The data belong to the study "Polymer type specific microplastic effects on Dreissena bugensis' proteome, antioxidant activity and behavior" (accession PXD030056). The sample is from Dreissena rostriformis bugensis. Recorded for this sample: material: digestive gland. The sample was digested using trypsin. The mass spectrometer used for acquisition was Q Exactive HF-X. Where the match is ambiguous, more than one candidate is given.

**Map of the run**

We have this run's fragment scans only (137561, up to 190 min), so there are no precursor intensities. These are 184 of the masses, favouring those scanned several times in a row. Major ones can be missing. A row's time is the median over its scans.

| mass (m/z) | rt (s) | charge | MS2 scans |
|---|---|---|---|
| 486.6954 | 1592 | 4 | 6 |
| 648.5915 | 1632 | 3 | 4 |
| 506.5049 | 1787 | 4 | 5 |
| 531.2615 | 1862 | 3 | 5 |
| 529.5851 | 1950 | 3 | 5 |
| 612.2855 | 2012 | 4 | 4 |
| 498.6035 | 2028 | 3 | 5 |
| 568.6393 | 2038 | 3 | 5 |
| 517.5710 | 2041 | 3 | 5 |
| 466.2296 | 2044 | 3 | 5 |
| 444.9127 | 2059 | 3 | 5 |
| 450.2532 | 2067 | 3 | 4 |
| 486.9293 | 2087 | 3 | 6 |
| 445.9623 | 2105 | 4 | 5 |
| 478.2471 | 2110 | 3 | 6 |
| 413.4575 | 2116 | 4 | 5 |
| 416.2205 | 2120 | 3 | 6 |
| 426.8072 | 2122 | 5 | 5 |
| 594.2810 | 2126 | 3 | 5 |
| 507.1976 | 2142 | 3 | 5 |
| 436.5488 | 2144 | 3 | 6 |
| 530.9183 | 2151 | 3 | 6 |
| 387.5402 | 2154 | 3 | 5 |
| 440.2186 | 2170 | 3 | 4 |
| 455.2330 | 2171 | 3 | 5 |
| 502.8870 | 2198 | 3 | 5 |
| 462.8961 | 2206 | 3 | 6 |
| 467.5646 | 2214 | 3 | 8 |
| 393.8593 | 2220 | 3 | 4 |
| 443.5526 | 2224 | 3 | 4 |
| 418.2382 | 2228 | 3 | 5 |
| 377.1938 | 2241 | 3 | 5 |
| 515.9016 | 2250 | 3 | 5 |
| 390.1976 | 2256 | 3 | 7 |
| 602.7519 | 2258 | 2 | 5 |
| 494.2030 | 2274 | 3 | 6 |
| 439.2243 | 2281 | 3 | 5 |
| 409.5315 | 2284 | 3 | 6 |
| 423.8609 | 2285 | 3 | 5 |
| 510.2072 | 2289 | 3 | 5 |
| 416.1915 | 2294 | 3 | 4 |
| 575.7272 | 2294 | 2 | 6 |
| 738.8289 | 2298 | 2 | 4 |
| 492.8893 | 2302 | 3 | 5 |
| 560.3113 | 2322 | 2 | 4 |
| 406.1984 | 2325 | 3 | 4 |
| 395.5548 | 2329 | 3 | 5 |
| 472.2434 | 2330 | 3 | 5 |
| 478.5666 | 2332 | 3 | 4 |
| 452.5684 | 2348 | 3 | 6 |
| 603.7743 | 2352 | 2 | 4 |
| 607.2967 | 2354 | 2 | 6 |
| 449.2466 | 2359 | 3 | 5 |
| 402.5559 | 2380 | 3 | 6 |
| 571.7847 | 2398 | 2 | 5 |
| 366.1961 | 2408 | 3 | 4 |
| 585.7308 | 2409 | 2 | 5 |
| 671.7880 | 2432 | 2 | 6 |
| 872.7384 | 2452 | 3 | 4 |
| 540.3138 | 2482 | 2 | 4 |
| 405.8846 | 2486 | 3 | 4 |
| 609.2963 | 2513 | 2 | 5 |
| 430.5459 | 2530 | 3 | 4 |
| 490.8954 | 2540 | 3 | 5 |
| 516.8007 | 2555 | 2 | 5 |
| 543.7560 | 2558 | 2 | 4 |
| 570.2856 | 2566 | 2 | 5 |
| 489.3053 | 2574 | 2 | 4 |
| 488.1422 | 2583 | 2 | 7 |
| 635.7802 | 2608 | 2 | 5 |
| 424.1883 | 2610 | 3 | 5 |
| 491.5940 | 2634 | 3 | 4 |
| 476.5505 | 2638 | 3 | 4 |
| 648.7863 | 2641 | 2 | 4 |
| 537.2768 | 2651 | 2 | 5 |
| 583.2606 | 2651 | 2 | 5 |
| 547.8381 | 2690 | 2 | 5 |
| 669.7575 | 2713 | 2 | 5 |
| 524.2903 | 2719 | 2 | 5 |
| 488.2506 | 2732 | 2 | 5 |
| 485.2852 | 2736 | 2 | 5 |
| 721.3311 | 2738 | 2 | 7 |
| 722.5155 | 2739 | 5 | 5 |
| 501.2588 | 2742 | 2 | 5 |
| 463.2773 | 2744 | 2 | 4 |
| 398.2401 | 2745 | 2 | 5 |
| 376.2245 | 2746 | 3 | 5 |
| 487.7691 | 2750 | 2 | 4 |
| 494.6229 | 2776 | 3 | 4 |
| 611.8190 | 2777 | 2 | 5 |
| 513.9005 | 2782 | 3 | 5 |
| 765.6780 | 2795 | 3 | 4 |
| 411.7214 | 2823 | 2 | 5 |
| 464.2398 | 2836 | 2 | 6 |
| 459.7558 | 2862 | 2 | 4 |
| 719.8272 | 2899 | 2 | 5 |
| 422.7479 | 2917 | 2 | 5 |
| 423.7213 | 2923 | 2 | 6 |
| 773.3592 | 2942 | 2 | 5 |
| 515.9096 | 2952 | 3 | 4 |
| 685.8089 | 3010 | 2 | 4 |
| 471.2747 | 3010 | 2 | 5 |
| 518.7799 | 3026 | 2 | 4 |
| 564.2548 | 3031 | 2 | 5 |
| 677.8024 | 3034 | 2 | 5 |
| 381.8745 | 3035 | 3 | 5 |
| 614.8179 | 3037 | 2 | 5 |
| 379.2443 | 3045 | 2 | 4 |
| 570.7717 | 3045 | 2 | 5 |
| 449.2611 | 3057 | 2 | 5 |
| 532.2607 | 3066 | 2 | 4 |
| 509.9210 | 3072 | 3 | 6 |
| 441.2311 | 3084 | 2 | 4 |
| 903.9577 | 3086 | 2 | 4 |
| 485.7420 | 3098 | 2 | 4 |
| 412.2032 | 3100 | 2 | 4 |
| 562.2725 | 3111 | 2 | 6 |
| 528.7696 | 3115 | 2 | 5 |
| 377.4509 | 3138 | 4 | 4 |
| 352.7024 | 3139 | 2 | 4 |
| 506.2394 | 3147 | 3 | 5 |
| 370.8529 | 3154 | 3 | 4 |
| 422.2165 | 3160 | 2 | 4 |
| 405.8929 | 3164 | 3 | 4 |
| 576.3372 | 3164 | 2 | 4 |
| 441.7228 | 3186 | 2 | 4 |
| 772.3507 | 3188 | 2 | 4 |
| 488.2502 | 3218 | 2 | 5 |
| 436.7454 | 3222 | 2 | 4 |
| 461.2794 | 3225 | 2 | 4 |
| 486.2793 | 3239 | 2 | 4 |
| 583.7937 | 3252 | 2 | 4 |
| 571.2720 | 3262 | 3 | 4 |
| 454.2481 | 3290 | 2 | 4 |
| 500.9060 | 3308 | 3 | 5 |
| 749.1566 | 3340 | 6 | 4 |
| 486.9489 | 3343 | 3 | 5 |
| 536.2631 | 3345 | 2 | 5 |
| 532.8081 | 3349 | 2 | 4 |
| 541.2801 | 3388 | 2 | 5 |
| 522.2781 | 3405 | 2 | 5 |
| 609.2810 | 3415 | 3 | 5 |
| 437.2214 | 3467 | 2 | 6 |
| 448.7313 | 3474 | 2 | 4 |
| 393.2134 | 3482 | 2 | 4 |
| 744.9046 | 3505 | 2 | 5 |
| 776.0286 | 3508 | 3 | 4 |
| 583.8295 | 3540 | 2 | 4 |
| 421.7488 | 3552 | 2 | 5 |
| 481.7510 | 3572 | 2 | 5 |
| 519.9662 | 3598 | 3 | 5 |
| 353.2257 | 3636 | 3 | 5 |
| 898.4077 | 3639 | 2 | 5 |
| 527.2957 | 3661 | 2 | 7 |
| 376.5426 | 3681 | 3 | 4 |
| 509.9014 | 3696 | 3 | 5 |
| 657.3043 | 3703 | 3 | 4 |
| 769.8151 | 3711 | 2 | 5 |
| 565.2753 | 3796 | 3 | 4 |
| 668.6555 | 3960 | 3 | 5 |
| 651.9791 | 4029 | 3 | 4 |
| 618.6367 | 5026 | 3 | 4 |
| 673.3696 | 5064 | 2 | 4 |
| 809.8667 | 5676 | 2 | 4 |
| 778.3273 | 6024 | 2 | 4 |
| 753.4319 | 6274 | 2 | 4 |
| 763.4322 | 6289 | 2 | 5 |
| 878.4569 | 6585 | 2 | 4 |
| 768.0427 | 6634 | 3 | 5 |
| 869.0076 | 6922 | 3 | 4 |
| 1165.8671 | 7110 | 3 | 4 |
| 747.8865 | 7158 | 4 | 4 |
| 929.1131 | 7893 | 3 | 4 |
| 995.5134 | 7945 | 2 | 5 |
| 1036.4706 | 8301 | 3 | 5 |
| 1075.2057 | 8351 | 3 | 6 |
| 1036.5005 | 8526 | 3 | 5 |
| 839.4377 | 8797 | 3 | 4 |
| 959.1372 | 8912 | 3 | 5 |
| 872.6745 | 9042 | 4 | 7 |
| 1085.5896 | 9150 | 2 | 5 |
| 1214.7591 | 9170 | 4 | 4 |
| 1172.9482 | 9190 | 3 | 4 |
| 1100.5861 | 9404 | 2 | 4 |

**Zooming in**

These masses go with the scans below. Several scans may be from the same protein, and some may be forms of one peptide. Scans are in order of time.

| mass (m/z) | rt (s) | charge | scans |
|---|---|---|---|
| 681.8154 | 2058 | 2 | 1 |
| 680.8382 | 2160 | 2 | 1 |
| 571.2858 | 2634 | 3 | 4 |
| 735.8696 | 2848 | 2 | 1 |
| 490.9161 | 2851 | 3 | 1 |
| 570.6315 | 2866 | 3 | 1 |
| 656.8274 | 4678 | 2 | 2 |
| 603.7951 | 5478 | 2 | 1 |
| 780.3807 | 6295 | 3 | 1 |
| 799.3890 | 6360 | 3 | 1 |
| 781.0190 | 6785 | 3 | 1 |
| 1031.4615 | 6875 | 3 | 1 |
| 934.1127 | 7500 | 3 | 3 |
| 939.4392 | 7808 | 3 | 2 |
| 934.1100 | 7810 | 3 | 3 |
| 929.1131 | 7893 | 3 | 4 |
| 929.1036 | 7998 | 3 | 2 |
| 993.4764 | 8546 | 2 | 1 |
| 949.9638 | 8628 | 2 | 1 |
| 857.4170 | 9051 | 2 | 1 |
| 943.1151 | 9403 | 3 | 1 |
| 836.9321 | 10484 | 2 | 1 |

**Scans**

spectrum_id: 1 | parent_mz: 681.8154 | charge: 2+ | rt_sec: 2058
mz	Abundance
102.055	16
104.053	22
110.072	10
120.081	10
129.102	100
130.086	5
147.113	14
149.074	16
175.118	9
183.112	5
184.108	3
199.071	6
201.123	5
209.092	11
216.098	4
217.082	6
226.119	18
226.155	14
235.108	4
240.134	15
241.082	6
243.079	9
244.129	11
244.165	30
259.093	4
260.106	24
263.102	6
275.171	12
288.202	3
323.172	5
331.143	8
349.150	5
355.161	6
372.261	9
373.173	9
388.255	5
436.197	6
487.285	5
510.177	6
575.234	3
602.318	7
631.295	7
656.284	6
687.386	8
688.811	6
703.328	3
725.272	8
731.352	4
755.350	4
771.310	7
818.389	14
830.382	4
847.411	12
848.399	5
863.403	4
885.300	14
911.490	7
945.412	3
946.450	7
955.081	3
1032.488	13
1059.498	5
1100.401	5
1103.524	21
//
Putative peptide: MQAGQC(+57.02)GNQIGAK (near certain, 99%)
From: a variant or close relative of Tubulin beta chain (DPMN_108110, A0A9D4K891, Dreissena polymorpha)
Assignments: 129.102 y1-H2O; 260.106 b2; 104.053 immonium M; 1103.524 y11; 147.113 y1; 1032.488 y10; 847.411 y8; 275.171 y3; 243.079 b2-NH3; 331.143 b3; 201.123 y2-NH3; 130.086 y1-NH3; 388.255 y4; 830.382 y8-NH3

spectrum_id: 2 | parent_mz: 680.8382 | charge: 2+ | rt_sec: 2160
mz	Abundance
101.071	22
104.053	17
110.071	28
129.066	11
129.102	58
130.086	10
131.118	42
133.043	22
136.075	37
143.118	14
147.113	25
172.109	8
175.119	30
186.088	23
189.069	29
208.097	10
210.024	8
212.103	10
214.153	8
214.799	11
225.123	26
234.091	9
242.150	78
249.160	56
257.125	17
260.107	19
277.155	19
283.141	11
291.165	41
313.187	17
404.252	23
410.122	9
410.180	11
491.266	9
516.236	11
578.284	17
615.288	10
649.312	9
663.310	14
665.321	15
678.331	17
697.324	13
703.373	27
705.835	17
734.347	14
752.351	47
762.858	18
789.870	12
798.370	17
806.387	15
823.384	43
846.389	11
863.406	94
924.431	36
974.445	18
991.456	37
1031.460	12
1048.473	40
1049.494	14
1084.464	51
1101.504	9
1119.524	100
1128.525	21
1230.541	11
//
Putative peptide: IQAGQC(+57.02)GNQIGSK (near certain, 99%)
From: a variant or close relative of Tubulin beta chain (DPMN_108110, A0A9D4K891, Dreissena polymorpha)
Assignments: 1119.524 y11; 863.406 y8; 242.150 b2; 129.102 y1-H2O; 291.165 y3; 1048.473 y10; 991.456 y9; 703.373 y7; 225.123 b2-NH3; 147.113 y1; 404.252 y4; 133.043 immonium C(cam); 101.071 immonium Q; 974.445 y9-NH3; 257.125 int(QAG); 313.187 b3; 1031.460 y10-NH3; 846.389 y8-NH3; 516.236 y10-NH3²⁺; 1230.541 y12-NH3; 615.288 y12-H2O²⁺; 130.086 y1-NH3; 1101.504 y11-H2O; 214.153 a2

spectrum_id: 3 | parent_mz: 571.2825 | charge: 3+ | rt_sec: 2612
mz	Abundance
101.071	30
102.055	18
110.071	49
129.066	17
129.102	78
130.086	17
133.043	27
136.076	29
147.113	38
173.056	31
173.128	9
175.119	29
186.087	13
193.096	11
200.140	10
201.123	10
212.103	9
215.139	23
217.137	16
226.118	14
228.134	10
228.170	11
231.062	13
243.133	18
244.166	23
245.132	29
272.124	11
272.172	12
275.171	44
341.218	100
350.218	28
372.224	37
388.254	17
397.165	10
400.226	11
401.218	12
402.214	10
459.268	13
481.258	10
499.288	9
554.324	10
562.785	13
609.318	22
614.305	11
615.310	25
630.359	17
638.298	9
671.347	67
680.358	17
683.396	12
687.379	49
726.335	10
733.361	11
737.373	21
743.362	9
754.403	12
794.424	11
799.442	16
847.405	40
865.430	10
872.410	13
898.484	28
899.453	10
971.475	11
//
Compared with scan 1, this peptide measures about 349.21 Da heavier. The peaks in common include that scan's y1, y3, y4 and y8. Moved by the same mass: that scan's b2 to 609.318 (b5 here), b3 to 680.358 (b6 here).
Putative peptide: IVHMQAGQC(+57.02)GNQIGAK (near certain, 99%)
From: a variant or close relative of Tubulin beta chain (DPMN_108110, A0A9D4K891, Dreissena polymorpha)
Assignments: 129.102 y1-H2O; 110.071 immonium H; 687.379 y7; 275.171 y3; 847.405 y8; 147.113 y1; 101.071 immonium Q; 350.218 b3; 133.043 immonium C(cam); 609.318 b5; 737.373 b7; 130.086 y1-NH3; 680.358 b6; 630.359 y6; 388.254 y4; 397.165 int(HMQ); 865.430 b8; 200.140 y2-H2O; 481.258 b4; 201.123 y2-NH3; 499.288 y5-NH3

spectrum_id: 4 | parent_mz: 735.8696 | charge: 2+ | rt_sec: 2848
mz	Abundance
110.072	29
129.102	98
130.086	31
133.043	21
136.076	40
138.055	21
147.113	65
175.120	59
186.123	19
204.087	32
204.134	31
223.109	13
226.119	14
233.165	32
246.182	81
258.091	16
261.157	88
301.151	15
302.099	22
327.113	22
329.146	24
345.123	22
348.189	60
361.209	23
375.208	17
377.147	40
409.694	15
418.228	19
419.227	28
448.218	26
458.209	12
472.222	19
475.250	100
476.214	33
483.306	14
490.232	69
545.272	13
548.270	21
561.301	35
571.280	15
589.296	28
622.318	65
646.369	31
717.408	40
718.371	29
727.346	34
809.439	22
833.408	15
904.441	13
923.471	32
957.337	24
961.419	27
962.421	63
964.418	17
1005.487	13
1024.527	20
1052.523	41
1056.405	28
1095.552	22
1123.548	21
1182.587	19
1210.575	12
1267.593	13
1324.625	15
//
Putative peptide: RINVYYNEASGGK (near certain, 99%)
From: a variant or close relative of Tubulin beta chain (DPMN_108110, A0A9D4K891, Dreissena polymorpha)
Assignments: 129.102 y1-H2O; 261.157 y3; 147.113 y1; 348.189 y4; 1052.523 b8; 136.076 immonium Y; 727.346 p-NH3²⁺; 923.471 b7; 646.369 b5; 204.134 y2; 130.086 y1-NH3; 419.227 y5; 809.439 b6; 1123.548 b9; 548.270 y6; 1024.527 a8; 1182.587 a10; 186.123 y2-H2O; 1324.625 b12; 483.306 b4; 1267.593 b11; 1210.575 b10

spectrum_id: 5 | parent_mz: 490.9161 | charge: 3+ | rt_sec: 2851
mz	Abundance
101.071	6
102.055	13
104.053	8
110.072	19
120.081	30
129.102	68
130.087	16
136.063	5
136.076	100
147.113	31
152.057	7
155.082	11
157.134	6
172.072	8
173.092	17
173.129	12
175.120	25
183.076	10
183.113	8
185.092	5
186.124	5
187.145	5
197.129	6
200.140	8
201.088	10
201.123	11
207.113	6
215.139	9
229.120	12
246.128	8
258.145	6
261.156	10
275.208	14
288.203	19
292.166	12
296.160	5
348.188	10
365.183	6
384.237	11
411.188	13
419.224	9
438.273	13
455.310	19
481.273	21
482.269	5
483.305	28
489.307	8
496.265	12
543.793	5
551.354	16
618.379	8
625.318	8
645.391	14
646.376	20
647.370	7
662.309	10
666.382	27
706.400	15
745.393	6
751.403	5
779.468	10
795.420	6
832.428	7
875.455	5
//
The same neutral mass as scan 4, in a different charge state and at about the same time. Recurring here: scan 4's b4, b5, y1, y3, y4 and y5.
Putative peptide: RINVYYNEASGGK (near certain, 99%)
From: a variant or close relative of Tubulin beta chain (DPMN_108110, A0A9D4K891, Dreissena polymorpha)
Assignments: 136.076 immonium Y; 129.102 y1-H2O; 147.113 y1; 483.305 b4; 646.376 b5; 455.310 a4; 130.087 y1-NH3; 102.055 immonium E; 384.237 b3; 348.188 y4; 662.309 y7; 261.156 y3; 419.224 y5; 186.124 y2-H2O

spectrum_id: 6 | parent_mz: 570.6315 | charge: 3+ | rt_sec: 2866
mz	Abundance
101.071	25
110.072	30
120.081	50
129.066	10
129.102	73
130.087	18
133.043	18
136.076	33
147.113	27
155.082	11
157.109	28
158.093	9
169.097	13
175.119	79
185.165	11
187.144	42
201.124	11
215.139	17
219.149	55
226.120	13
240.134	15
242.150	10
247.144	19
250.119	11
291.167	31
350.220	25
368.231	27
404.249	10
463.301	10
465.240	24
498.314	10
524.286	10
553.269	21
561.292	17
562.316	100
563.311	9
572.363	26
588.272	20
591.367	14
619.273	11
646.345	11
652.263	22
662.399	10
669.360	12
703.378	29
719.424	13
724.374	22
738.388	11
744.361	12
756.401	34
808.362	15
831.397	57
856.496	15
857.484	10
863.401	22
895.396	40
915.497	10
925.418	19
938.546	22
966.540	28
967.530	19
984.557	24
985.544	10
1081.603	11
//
Against scan 2, the neutral mass is about 349.21 Da heavier. The peaks in common include that scan's y1, y3, y4, y7 and y8. Moved by the same mass: scan 2's b2 to 591.367 (b5 here), b3 to 662.399 (b6 here).
Putative peptide: IVHIQAGQC(+57.02)GNQIGSK (near certain, 99%)
From: a variant or close relative of Tubulin beta chain (DPMN_108110, A0A9D4K891, Dreissena polymorpha)
Assignments: 129.102 y1-H2O; 291.167 y3; 110.072 immonium H; 703.378 y7; 147.113 y1; 350.220 b3; 101.071 immonium Q; 863.401 y8; 130.087 y1-NH3; 133.043 immonium C(cam); 591.367 b5; 719.424 b7; 646.345 y6; 185.165 a2; 404.249 y4; 662.399 b6; 463.301 b4

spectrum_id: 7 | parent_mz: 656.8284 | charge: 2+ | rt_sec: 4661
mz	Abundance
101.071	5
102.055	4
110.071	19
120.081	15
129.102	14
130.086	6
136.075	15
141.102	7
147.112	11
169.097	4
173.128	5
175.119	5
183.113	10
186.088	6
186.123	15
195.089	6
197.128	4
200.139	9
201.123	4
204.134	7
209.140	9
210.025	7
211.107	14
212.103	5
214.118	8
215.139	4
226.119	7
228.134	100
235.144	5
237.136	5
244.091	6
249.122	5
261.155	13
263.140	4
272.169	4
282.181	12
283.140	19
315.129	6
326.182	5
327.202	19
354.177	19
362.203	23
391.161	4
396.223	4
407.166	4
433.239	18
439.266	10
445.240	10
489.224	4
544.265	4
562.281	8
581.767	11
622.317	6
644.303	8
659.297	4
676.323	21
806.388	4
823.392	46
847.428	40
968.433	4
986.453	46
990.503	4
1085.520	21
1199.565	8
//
Putative peptide: unassigned

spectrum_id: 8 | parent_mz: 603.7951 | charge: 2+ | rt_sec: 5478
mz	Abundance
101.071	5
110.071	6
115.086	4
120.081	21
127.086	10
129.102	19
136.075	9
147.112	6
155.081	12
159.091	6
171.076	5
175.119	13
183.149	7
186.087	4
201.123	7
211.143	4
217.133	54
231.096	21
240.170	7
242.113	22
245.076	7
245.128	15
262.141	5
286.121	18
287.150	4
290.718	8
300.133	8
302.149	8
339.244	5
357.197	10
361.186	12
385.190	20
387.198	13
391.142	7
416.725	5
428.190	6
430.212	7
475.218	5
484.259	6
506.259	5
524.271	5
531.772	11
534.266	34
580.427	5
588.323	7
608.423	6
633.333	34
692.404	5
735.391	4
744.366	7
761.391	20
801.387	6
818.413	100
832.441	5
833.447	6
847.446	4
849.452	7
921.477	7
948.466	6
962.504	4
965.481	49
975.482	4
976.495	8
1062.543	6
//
Putative peptide: SGPFGQVFRPD (near certain, 99%)
From: a variant or close relative of Tubulin beta chain (DPMN_108110, A0A9D4K891, Dreissena polymorpha)
Assignments: 818.413 y7; 217.133 int(PF-CO); 965.481 y8; 633.333 y5; 534.266 y4; 242.113 b3; 231.096 y2; 120.081 immonium F; 761.391 y6; 245.128 int(PF); 387.198 y3; 155.081 int(GP); 531.772 y9²⁺; 127.086 int(GP-CO); 302.149 int(GPF); 976.495 b9; 744.366 y6-NH3; 1062.543 y9; 428.190 b5-H2O; 801.387 y7-NH3; 101.071 immonium Q; 186.087 int(GQ)

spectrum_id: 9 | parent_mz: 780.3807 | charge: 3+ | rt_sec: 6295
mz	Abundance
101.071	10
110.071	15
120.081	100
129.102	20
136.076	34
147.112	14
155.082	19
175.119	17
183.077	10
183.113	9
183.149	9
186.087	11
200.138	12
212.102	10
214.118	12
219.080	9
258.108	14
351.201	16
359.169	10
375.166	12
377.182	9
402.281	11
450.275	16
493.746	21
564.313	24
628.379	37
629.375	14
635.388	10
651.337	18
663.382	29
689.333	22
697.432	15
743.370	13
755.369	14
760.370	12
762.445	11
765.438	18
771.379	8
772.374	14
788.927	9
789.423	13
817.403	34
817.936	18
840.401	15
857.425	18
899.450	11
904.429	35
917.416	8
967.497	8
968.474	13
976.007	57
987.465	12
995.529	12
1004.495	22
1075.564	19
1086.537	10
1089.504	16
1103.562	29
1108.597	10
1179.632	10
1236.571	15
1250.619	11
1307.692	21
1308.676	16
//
Putative peptide: QVFRPDNFVFGQSGAGNNWAK (near certain, 99%)
From: a variant or close relative of Tubulin beta chain (DPMN_108110, A0A9D4K891, Dreissena polymorpha)
Assignments: 120.081 immonium F; 904.429 y9; 817.403 y8; 1103.562 b9; 1004.495 b8; 689.333 y6; 493.746 b8-H2O²⁺; 129.102 y1-H2O; 1075.564 a9; 857.425 b7; 1089.504 y11; 1236.571 y12; 840.401 b7-NH3; 147.112 y1; 200.138 a2; 760.370 y7; 987.465 b8-NH3; 186.087 int(GAG); 1250.619 b10; 101.071 a1; 1086.537 b9-NH3

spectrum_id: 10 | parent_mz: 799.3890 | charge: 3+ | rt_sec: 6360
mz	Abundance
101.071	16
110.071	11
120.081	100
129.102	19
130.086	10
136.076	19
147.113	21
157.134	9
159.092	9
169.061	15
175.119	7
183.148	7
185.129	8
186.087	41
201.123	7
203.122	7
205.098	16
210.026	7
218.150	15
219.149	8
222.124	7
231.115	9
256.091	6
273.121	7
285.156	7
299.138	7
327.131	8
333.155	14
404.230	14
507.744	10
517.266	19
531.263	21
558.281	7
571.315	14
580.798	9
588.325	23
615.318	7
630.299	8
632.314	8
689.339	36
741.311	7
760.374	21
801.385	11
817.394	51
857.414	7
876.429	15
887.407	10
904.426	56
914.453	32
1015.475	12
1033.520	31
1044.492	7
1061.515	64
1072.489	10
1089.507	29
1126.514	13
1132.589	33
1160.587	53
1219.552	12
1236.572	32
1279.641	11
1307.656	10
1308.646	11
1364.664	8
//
Compared with scan 9, this peptide measures about 57.02 Da heavier. The peaks in common include scan 9's y1, y6, y7, y8, y9, y11 and y12. Shifted by that mass: scan 9's b7 to 914.453 (b8 here), b8 to 1061.515 (b9 here), b9 to 1160.587 (b10 here), b10 to 1307.656 (b11 here).
Putative peptide: GQVFRPDNFVFGQSGAGNNWAK (near certain, 99%)
From: a variant or close relative of Tubulin beta chain (DPMN_108110, A0A9D4K891, Dreissena polymorpha)
Assignments: 120.081 immonium F; 1061.515 b9; 904.426 y9; 1160.587 b10; 817.394 y8; 186.087 b2; 689.339 y6; 1132.589 a10; 1236.572 y12; 914.453 b8; 1033.520 a9; 1089.507 y11; 588.325 b5; 531.263 b9²⁺; 760.374 y7; 147.113 y1; 129.102 y1-H2O; 205.098 int(FG); 101.071 immonium Q; 169.061 b2-NH3; 218.150 y2; 333.155 int(FGQ); 404.230 y3; 1219.552 y12-NH3; 1307.656 b11; 130.086 y1-NH3; 507.744 y10-H2O²⁺; 887.407 y9-NH3; 1072.489 y11-NH3; 580.798 b10²⁺; 159.092 immonium W; 327.131 int(PDN); 1364.664 b12; 632.314 y5; 201.123 y2-NH3; 1044.492 b9-NH3; 273.121 int(GQS); 285.156 b3

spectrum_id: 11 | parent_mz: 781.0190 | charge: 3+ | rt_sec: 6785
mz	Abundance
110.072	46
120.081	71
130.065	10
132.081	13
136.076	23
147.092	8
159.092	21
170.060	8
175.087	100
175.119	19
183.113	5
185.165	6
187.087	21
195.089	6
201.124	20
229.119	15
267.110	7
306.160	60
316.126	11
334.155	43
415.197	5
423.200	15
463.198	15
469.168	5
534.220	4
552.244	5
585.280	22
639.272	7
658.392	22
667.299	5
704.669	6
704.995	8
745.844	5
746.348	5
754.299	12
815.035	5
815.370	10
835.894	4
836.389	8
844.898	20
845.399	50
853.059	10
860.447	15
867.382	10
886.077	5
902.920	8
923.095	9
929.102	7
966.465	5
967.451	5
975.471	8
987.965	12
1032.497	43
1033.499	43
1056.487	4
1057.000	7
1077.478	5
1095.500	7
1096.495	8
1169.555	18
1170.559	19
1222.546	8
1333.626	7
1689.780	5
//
Putative peptide: DEHGVDPTGTYHGDSDLQLER (very likely, 90%)
From: a variant or close relative of Tubulin beta chain (DPMN_108110, A0A9D4K891, Dreissena polymorpha)
Assignments: 110.072 immonium H; 1033.499 y9 13C; 1032.497 y9; 136.076 immonium Y; 585.280 y10²⁺; 658.392 y5; 844.898 y15²⁺; 1170.559 y10 13C; 175.119 y1; 1169.555 y10; 860.447 y7; 423.200 int(EHGV); 975.471 y8; 836.389 y15-NH3²⁺; 746.348 y13²⁺ 13C; 745.844 y13²⁺; 835.894 y15-H2O²⁺

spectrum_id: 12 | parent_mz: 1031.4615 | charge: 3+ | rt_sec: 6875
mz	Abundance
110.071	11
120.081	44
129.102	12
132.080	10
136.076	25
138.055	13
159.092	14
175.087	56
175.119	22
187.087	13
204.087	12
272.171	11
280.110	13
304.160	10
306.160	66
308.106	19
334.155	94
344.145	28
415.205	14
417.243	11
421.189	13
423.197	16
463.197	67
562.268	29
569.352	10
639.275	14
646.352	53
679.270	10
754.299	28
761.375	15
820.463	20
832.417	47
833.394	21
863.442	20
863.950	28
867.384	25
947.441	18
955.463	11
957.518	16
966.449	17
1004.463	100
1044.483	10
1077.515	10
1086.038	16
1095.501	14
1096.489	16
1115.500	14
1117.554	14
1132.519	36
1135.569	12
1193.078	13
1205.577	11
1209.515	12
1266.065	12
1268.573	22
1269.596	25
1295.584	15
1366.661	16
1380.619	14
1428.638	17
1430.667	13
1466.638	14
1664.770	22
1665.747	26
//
Putative peptide: unassigned

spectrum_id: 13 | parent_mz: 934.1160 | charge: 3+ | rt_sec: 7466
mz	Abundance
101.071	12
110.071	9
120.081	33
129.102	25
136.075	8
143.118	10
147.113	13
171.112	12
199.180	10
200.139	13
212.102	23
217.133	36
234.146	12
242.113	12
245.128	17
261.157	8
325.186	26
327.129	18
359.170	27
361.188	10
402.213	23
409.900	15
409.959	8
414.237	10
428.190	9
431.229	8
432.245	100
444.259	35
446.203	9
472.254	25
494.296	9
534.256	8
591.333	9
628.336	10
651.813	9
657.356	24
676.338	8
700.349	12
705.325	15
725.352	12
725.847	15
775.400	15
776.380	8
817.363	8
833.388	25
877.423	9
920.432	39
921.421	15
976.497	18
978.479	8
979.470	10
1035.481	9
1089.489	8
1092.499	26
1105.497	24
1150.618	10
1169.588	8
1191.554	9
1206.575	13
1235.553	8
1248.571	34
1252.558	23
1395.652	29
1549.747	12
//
Putative peptide: SGPFGQVFRPDNFVFGQSGAGNNW(+15.99)AK (likely, 70%)
From: a variant or close relative of Tubulin beta chain (DPMN_108110, A0A9D4K891, Dreissena polymorpha), if the peptide is right
Assignments: 920.432 y9; 120.081 immonium F; 359.170 int(GPFG); 129.102 y1-H2O; 833.388 y8; 1105.497 y11; 1252.558 y12; 402.213 y3-H2O; 976.497 b9; 327.129 int(PDN); 705.325 y6; 200.139 y2-H2O; 1206.575 y22²⁺; 147.113 y1; 725.352 b13²⁺; 101.071 immonium Q; 242.113 b3; 361.188 int(NFV); 651.813 b12²⁺; 428.190 b5-H2O; 446.203 b5; 1235.553 y12-NH3

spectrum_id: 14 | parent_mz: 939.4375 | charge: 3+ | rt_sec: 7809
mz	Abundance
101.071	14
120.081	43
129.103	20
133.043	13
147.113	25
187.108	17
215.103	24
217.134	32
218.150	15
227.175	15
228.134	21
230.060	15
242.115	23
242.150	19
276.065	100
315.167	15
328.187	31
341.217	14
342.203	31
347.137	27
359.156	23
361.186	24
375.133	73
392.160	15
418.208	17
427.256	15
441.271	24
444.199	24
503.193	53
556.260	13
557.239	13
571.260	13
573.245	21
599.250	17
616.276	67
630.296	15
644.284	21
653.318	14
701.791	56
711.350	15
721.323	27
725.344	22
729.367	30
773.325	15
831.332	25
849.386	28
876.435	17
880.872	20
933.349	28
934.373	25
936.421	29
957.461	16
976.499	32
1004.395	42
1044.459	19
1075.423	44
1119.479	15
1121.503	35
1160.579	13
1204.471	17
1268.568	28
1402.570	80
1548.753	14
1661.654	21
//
Putative peptide: SGPFGQVFRPDNFVFGQSGAGNNW(+31.99)AK (long shot, 35%)
From: a variant or close relative of Tubulin beta chain (DPMN_108110, A0A9D4K891, Dreissena polymorpha), if the peptide is right
Assignments: 120.081 immonium F; 1121.503 y11; 976.499 b9; 936.421 y9; 849.386 y8; 1268.568 y12; 721.323 y6; 147.113 y1; 361.186 int(NFV); 242.115 b3; 725.344 b13²⁺; 129.103 y1-H2O; 418.208 y3-H2O; 218.150 y2; 101.071 immonium Q; 1548.753 b14; 557.239 b6-NH3; 556.260 b6-H2O

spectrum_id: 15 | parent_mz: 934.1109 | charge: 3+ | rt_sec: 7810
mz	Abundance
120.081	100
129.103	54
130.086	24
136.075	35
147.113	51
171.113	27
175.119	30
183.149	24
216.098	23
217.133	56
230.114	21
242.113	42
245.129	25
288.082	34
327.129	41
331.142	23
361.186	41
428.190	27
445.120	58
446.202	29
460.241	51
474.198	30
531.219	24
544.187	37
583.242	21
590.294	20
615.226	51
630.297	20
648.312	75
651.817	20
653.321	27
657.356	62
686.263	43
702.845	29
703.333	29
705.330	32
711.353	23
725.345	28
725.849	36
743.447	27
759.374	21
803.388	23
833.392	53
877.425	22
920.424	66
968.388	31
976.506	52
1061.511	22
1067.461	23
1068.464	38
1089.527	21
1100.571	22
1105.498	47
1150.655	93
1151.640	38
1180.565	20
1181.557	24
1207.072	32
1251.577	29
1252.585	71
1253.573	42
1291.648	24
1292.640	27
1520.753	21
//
Putative peptide: SGPFGQVFRPDNFVFGQSGAGNNW(+15.99)AK (long shot, 35%)
From: a variant or close relative of Tubulin beta chain (DPMN_108110, A0A9D4K891, Dreissena polymorpha), if the peptide is right
Assignments: 120.081 immonium F; 648.312 y5; 1252.585 y12; 920.424 y9; 129.103 y1-H2O; 833.392 y8; 976.506 b9; 147.113 y1; 1105.498 y11; 242.113 b3; 327.129 int(PDN); 361.186 int(NFV); 725.849 b13²⁺ 13C; 705.330 y6; 474.198 int(PDNF); 446.202 b5; 725.345 b13²⁺; 428.190 b5-H2O; 130.086 y1-NH3; 216.098 int(SGA); 803.388 b8-NH3; 651.817 b12²⁺

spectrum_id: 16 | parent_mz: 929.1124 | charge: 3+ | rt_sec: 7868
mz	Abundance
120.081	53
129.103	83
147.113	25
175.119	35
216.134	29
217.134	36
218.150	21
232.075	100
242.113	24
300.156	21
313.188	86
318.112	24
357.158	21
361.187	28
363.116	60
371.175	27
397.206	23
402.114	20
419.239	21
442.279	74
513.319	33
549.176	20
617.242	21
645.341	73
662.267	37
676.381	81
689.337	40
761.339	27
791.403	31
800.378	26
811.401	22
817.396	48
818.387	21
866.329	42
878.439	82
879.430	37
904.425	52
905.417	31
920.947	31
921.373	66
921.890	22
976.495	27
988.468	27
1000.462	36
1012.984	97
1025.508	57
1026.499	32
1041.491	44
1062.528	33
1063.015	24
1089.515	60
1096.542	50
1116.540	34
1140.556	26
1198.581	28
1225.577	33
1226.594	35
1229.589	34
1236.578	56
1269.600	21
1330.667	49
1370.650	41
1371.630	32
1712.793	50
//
Putative peptide: SGPFGQVFRPDNFVFGQSGAGNNWAK via the M+1 peak (very likely, 85%)
From: a variant or close relative of Tubulin beta chain (DPMN_108110, A0A9D4K891, Dreissena polymorpha)
Assignments: 1012.984 b19²⁺; 129.103 y1-H2O; 1089.515 y11; 1236.578 y12; 120.081 immonium F; 904.425 y9; 817.396 y8; 689.337 y6; 361.187 int(NFV); 1198.581 y22²⁺; 371.175 b4-H2O; 976.495 b9; 147.113 y1; 242.113 b3; 218.150 y2

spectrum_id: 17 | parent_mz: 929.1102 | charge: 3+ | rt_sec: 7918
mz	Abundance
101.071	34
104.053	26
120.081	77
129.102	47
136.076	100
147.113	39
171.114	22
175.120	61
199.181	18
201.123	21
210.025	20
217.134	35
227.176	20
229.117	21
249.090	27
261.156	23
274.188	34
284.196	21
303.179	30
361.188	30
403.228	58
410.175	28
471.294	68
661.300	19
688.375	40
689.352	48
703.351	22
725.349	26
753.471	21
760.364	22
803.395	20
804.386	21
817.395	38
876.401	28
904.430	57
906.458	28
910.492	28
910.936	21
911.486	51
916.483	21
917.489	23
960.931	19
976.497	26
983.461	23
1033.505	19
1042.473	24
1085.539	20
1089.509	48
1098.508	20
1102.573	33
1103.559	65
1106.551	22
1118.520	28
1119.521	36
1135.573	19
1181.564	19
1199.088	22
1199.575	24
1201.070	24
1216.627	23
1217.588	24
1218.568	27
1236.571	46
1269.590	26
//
Putative peptide: SGPFGQVFRPDN(+0.98)FVFGQSGAGNNWAK (toss-up, 50%); alternatively SGPFGQVFRPDNFVFGQSGAGNNWAK via the M+1 peak (long shot, 30%)
From: a variant or close relative of Tubulin beta chain (DPMN_108110, A0A9D4K891, Dreissena polymorpha), if the peptide is right
Assignments (first sequence): 120.081 immonium F; 904.430 y9; 1089.509 y11; 129.102 y1-H2O; 1236.571 y12; 147.113 y1; 817.395 y8; 101.071 immonium Q; 1218.568 y12-H2O; 976.497 b9; 983.461 y18²⁺; 760.364 y7; 1106.551 y20²⁺; 1199.088 y22²⁺; 201.123 y2-NH3

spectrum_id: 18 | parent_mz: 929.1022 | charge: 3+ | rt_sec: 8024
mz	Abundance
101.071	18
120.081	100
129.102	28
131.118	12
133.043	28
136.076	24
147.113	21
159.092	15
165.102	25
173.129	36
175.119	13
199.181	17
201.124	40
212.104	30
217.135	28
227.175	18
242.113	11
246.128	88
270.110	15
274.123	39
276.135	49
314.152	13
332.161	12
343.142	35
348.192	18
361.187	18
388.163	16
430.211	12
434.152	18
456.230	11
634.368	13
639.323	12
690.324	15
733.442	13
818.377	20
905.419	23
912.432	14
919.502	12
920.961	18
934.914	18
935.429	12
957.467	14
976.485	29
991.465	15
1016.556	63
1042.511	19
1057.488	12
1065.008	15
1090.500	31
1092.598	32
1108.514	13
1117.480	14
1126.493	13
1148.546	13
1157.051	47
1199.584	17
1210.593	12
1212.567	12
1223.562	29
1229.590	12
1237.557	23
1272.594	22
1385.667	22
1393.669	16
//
Putative peptide: SGPFGQVFRPDNFVFGQSGAGN(+0.98)NWAK (toss-up, 40%); alternatively SGPFGQVFRPDNFVFGQSGAGNN(+0.98)WAK (long shot, 35%)
From: a variant or close relative of Tubulin beta chain (DPMN_108110, A0A9D4K891, Dreissena polymorpha), if the peptide is right
Assignments (first sequence): 120.081 immonium F; 201.124 y2-NH3; 1090.500 y11; 976.485 b9; 129.102 y1-H2O; 1237.557 y12; 905.419 y9; 1272.594 y23²⁺; 147.113 y1; 818.377 y8; 101.071 immonium Q; 361.187 int(NFV); 690.324 y6; 159.092 immonium W; 430.211 int(PFGQ); 242.113 b3

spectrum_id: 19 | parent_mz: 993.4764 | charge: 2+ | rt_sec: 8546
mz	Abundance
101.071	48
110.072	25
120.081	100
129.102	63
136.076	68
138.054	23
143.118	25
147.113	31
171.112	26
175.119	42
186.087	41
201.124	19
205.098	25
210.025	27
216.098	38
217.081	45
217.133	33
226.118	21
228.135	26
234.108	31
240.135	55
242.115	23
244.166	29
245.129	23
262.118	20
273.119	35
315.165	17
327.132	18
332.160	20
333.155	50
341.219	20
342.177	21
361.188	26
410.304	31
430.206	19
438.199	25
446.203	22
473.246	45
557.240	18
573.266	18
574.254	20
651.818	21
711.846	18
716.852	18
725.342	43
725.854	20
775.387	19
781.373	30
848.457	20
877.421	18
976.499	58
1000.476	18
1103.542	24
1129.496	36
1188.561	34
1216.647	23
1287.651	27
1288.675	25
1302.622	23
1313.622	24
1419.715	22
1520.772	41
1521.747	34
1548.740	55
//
Compared with scan 8, this peptide measures about 779.36 Da heavier. Shared peaks include scan 8's b3 and b9. Shifted by that mass: scan 8's y4 to 1313.622 (y11 here).
Putative peptide: SGPFGQVFRPDNFVFGQS (near certain, 99%)
From: a variant or close relative of Tubulin beta chain (DPMN_108110, A0A9D4K891, Dreissena polymorpha)
Assignments: 120.081 immonium F; 976.499 b9; 1548.740 b14; 333.155 int(FGQ); 101.071 immonium Q; 217.081 y2-NH3; 725.342 b13²⁺; 1520.772 a14; 216.098 y2-H2O; 273.119 y3-H2O; 1188.561 b11; 234.108 y2; 361.188 int(NFV); 438.199 y4; 1313.622 y11; 1302.622 b12; 242.115 b3; 446.203 b5; 651.818 b12²⁺; 574.254 b6; 430.206 int(PFGQ); 573.266 int(PDNFV); 327.132 int(PDN); 557.240 b6-NH3

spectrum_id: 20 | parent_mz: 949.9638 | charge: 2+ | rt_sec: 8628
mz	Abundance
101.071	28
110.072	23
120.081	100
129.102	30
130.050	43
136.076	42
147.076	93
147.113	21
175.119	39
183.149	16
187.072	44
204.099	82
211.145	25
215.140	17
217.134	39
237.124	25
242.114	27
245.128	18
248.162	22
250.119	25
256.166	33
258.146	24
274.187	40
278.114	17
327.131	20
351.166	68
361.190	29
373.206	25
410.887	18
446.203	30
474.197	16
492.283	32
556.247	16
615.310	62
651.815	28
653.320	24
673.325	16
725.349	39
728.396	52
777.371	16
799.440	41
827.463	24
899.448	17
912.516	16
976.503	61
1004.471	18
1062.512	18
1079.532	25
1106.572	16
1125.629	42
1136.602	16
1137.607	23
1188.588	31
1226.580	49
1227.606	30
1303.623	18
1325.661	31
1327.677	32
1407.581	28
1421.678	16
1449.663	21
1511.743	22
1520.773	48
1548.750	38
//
Compared with scan 19, this peptide measures about 87.03 Da lighter. The peaks in common include that scan's b3, b5, b9, b12²⁺, b13²⁺ and b14. Shifted by that mass: that scan's y4 to 351.166 (y3 here), y11 to 1226.580 (y10 here).
Putative peptide: SGPFGQVFRPDNFVFGQ (near certain, 99%)
From: a variant or close relative of Tubulin beta chain (DPMN_108110, A0A9D4K891, Dreissena polymorpha)
Assignments: 120.081 immonium F; 147.076 y1; 204.099 y2; 351.166 y3; 976.503 b9; 1226.580 y10; 1520.773 a14; 187.072 y2-NH3; 130.050 y1-NH3; 217.134 int(PF-CO); 725.349 b13²⁺; 1548.750 b14; 1188.588 b11; 1325.661 y11; 446.203 b5; 361.190 int(NFV); 101.071 immonium Q; 651.815 b12²⁺; 242.114 b3; 1079.532 y9; 1449.663 b13; 327.131 int(PDN); 245.128 int(PF); 1062.512 y9-NH3; 474.197 int(PDNF); 673.325 b7; 556.247 b6-H2O

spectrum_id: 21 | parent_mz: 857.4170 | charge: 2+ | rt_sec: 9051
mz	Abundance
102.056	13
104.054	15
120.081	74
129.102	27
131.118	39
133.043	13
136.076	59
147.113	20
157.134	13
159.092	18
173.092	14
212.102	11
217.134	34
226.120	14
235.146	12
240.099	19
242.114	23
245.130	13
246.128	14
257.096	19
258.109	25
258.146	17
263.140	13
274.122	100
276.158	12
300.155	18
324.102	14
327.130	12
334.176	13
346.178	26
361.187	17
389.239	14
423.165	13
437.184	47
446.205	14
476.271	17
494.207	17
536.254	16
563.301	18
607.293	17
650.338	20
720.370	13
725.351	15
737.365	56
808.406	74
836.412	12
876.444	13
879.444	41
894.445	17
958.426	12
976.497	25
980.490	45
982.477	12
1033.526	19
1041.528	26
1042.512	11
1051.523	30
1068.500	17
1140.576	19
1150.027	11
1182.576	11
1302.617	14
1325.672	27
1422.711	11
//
Compared with scan 20, this peptide measures about 185.09 Da lighter. Shared peaks include that scan's b3, b5, b9 and b13²⁺. Shifted by that mass: that scan's y9 to 894.445 (y7 here), y11 to 1140.576 (y9 here).
Putative peptide: SGPFGQVFRPDNFVF (near certain, 99%)
From: a variant or close relative of Tubulin beta chain (DPMN_108110, A0A9D4K891, Dreissena polymorpha)
Assignments: 120.081 immonium F; 1325.672 y11; 1041.528 y8; 976.497 b9; 242.114 b3; 1140.576 y9; 894.445 y7; 725.351 b13²⁺; 446.205 b5; 1302.617 b12; 876.444 y7-H2O

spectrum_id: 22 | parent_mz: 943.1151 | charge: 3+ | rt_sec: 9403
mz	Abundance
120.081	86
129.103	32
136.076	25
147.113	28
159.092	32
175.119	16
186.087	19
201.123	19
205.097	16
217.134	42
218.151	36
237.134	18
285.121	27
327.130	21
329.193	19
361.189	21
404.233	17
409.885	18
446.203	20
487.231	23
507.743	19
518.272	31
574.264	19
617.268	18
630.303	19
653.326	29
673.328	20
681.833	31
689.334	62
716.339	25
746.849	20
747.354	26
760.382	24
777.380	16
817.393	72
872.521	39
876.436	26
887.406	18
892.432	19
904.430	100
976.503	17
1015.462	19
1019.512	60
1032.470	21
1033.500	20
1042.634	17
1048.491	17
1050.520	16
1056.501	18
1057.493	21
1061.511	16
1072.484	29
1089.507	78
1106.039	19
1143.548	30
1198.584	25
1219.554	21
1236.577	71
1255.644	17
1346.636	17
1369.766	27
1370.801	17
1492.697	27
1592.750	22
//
Against scan 10, this peptide measures about 431.18 Da heavier. Recurring here: that scan's y2, y3, y6, y7, y8, y9, y11 and y12. Moved by the same mass, divided by the ion's charge: that scan's b2 to 617.268 (b6 here), b3 to 716.339 (b7 here), b5 to 1019.512 (b9 here), b9 to 1492.697 (b13 here), b9²⁺ to 746.849 (b13²⁺ here).
Putative peptide: (+43.01)-SGPFGQVFRPDNFVFGQSGAGNNWAK (very likely, 85%)
From: a variant or close relative of Tubulin beta chain (DPMN_108110, A0A9D4K891, Dreissena polymorpha)
Assignments: 904.430 y9; 120.081 immonium F; 1089.507 y11; 817.393 y8; 1236.577 y12; 689.334 y6; 1019.512 b9; 218.151 y2; 129.103 y1-H2O; 159.092 immonium W; 518.272 y4; 1072.484 y11-NH3; 147.113 y1; 1492.697 b13; 285.121 b3; 747.354 b13²⁺ 13C; 1198.584 y22²⁺; 716.339 b7; 760.382 y7; 327.130 int(PDN); 1032.470 y10; 361.189 int(NFV); 1219.554 y12-NH3; 746.849 b13²⁺; 673.328 b12²⁺; 186.087 int(GQ); 201.123 y2-NH3; 1106.039 y20²⁺; 507.743 y10-H2O²⁺; 1015.462 y10-NH3; 1056.501 y19²⁺; 887.406 y9-NH3; 617.268 b6; 404.233 y3; 1061.511 b20-NH3²⁺; 205.097 int(FG)

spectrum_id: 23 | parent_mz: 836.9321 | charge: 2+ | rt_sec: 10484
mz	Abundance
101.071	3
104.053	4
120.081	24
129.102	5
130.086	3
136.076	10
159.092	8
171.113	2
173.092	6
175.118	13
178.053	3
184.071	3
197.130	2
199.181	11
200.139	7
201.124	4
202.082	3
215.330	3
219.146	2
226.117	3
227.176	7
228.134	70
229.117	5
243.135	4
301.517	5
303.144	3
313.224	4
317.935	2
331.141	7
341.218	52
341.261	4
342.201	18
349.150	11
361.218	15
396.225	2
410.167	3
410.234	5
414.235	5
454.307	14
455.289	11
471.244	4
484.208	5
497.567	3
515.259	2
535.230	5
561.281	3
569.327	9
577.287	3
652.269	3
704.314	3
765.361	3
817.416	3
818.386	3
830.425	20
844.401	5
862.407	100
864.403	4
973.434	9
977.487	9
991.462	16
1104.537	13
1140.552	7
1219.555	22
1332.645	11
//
Putative peptide: (+43.01)-AILLDLEPGTMDSVR (very likely, 90%)
From: a variant or close relative of Tubulin beta chain (DPMN_108110, A0A9D4K891, Dreissena polymorpha)
Assignments: 862.407 y8; 228.134 b2; 341.218 b3; 1219.555 y11; 342.201 int(LLD); 991.462 y9; 361.218 y3; 454.307 b4; 1104.537 y10; 175.118 y1; 455.289 int(ILLD); 199.181 int(IL-CO); 1332.645 y12; 569.327 b5; 973.434 y9-H2O; 227.176 int(IL); 200.139 a2; 844.401 y8-H2O; 229.117 int(LD); 201.124 int(LD-CO); 471.244 int(LDLE); 313.224 a3; 243.135 int(LE); 104.053 immonium M; 765.361 y7

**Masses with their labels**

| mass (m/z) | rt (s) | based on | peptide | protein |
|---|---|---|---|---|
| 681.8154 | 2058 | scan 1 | MQAGQC(+57.02)GNQIGAK | a variant or close relative of Tubulin beta chain (A0A9D4K891) |
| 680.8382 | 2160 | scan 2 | IQAGQC(+57.02)GNQIGSK | a variant or close relative of Tubulin beta chain (A0A9D4K891) |
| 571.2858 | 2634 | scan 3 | IVHMQAGQC(+57.02)GNQIGAK | a variant or close relative of Tubulin beta chain (A0A9D4K891) |
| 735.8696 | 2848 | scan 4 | RINVYYNEASGGK | a variant or close relative of Tubulin beta chain (A0A9D4K891) |
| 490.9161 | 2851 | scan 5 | RINVYYNEASGGK | a variant or close relative of Tubulin beta chain (A0A9D4K891) |
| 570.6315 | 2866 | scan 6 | IVHIQAGQC(+57.02)GNQIGSK | a variant or close relative of Tubulin beta chain (A0A9D4K891) |
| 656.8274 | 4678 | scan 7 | unknown | - |
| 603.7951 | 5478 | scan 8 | SGPFGQVFRPD | a variant or close relative of Tubulin beta chain (A0A9D4K891) |
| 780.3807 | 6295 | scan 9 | QVFRPDNFVFGQSGAGNNWAK | a variant or close relative of Tubulin beta chain (A0A9D4K891) |
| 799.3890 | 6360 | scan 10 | GQVFRPDNFVFGQSGAGNNWAK | a variant or close relative of Tubulin beta chain (A0A9D4K891) |
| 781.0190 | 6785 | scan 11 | DEHGVDPTGTYHGDSDLQLER | a variant or close relative of Tubulin beta chain (A0A9D4K891) |
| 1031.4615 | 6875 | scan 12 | unknown | - |
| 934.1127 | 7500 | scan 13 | SGPFGQVFRPDNFVFGQSGAGNNW(+15.99)AK (uncertain) | a variant or close relative of Tubulin beta chain (A0A9D4K891), if the peptide is right |
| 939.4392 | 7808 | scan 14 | SGPFGQVFRPDNFVFGQSGAGNNW(+31.99)AK (only a guess) | a variant or close relative of Tubulin beta chain (A0A9D4K891), if the peptide is right |
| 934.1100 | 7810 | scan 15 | SGPFGQVFRPDNFVFGQSGAGNNW(+15.99)AK (only a guess) | a variant or close relative of Tubulin beta chain (A0A9D4K891), if the peptide is right |
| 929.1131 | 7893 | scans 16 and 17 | SGPFGQVFRPDNFVFGQSGAGNNWAK via the M+1 peak | a variant or close relative of Tubulin beta chain (A0A9D4K891) |
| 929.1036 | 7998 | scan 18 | SGPFGQVFRPDNFVFGQSGAGN(+0.98)NWAK (only a guess) | a variant or close relative of Tubulin beta chain (A0A9D4K891), if the peptide is right |
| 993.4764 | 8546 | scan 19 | SGPFGQVFRPDNFVFGQS | a variant or close relative of Tubulin beta chain (A0A9D4K891) |
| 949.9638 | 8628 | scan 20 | SGPFGQVFRPDNFVFGQ | a variant or close relative of Tubulin beta chain (A0A9D4K891) |
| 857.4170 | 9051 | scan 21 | SGPFGQVFRPDNFVF | a variant or close relative of Tubulin beta chain (A0A9D4K891) |
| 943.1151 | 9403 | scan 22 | (+43.01)-SGPFGQVFRPDNFVFGQSGAGNNWAK | a variant or close relative of Tubulin beta chain (A0A9D4K891) |
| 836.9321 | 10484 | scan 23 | (+43.01)-AILLDLEPGTMDSVR | a variant or close relative of Tubulin beta chain (A0A9D4K891) |

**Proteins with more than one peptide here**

- Scans 1, 2, 3, 4, 5, 6, 8, 9, 10, 11, 16, 19, 20, 21, 22 and 23: 14 peptides of Tubulin beta chain (DPMN_108110, A0A9D4K891, Dreissena polymorpha) or of its close relatives. Scans 13, 14, 15, 17 and 18 may belong here too.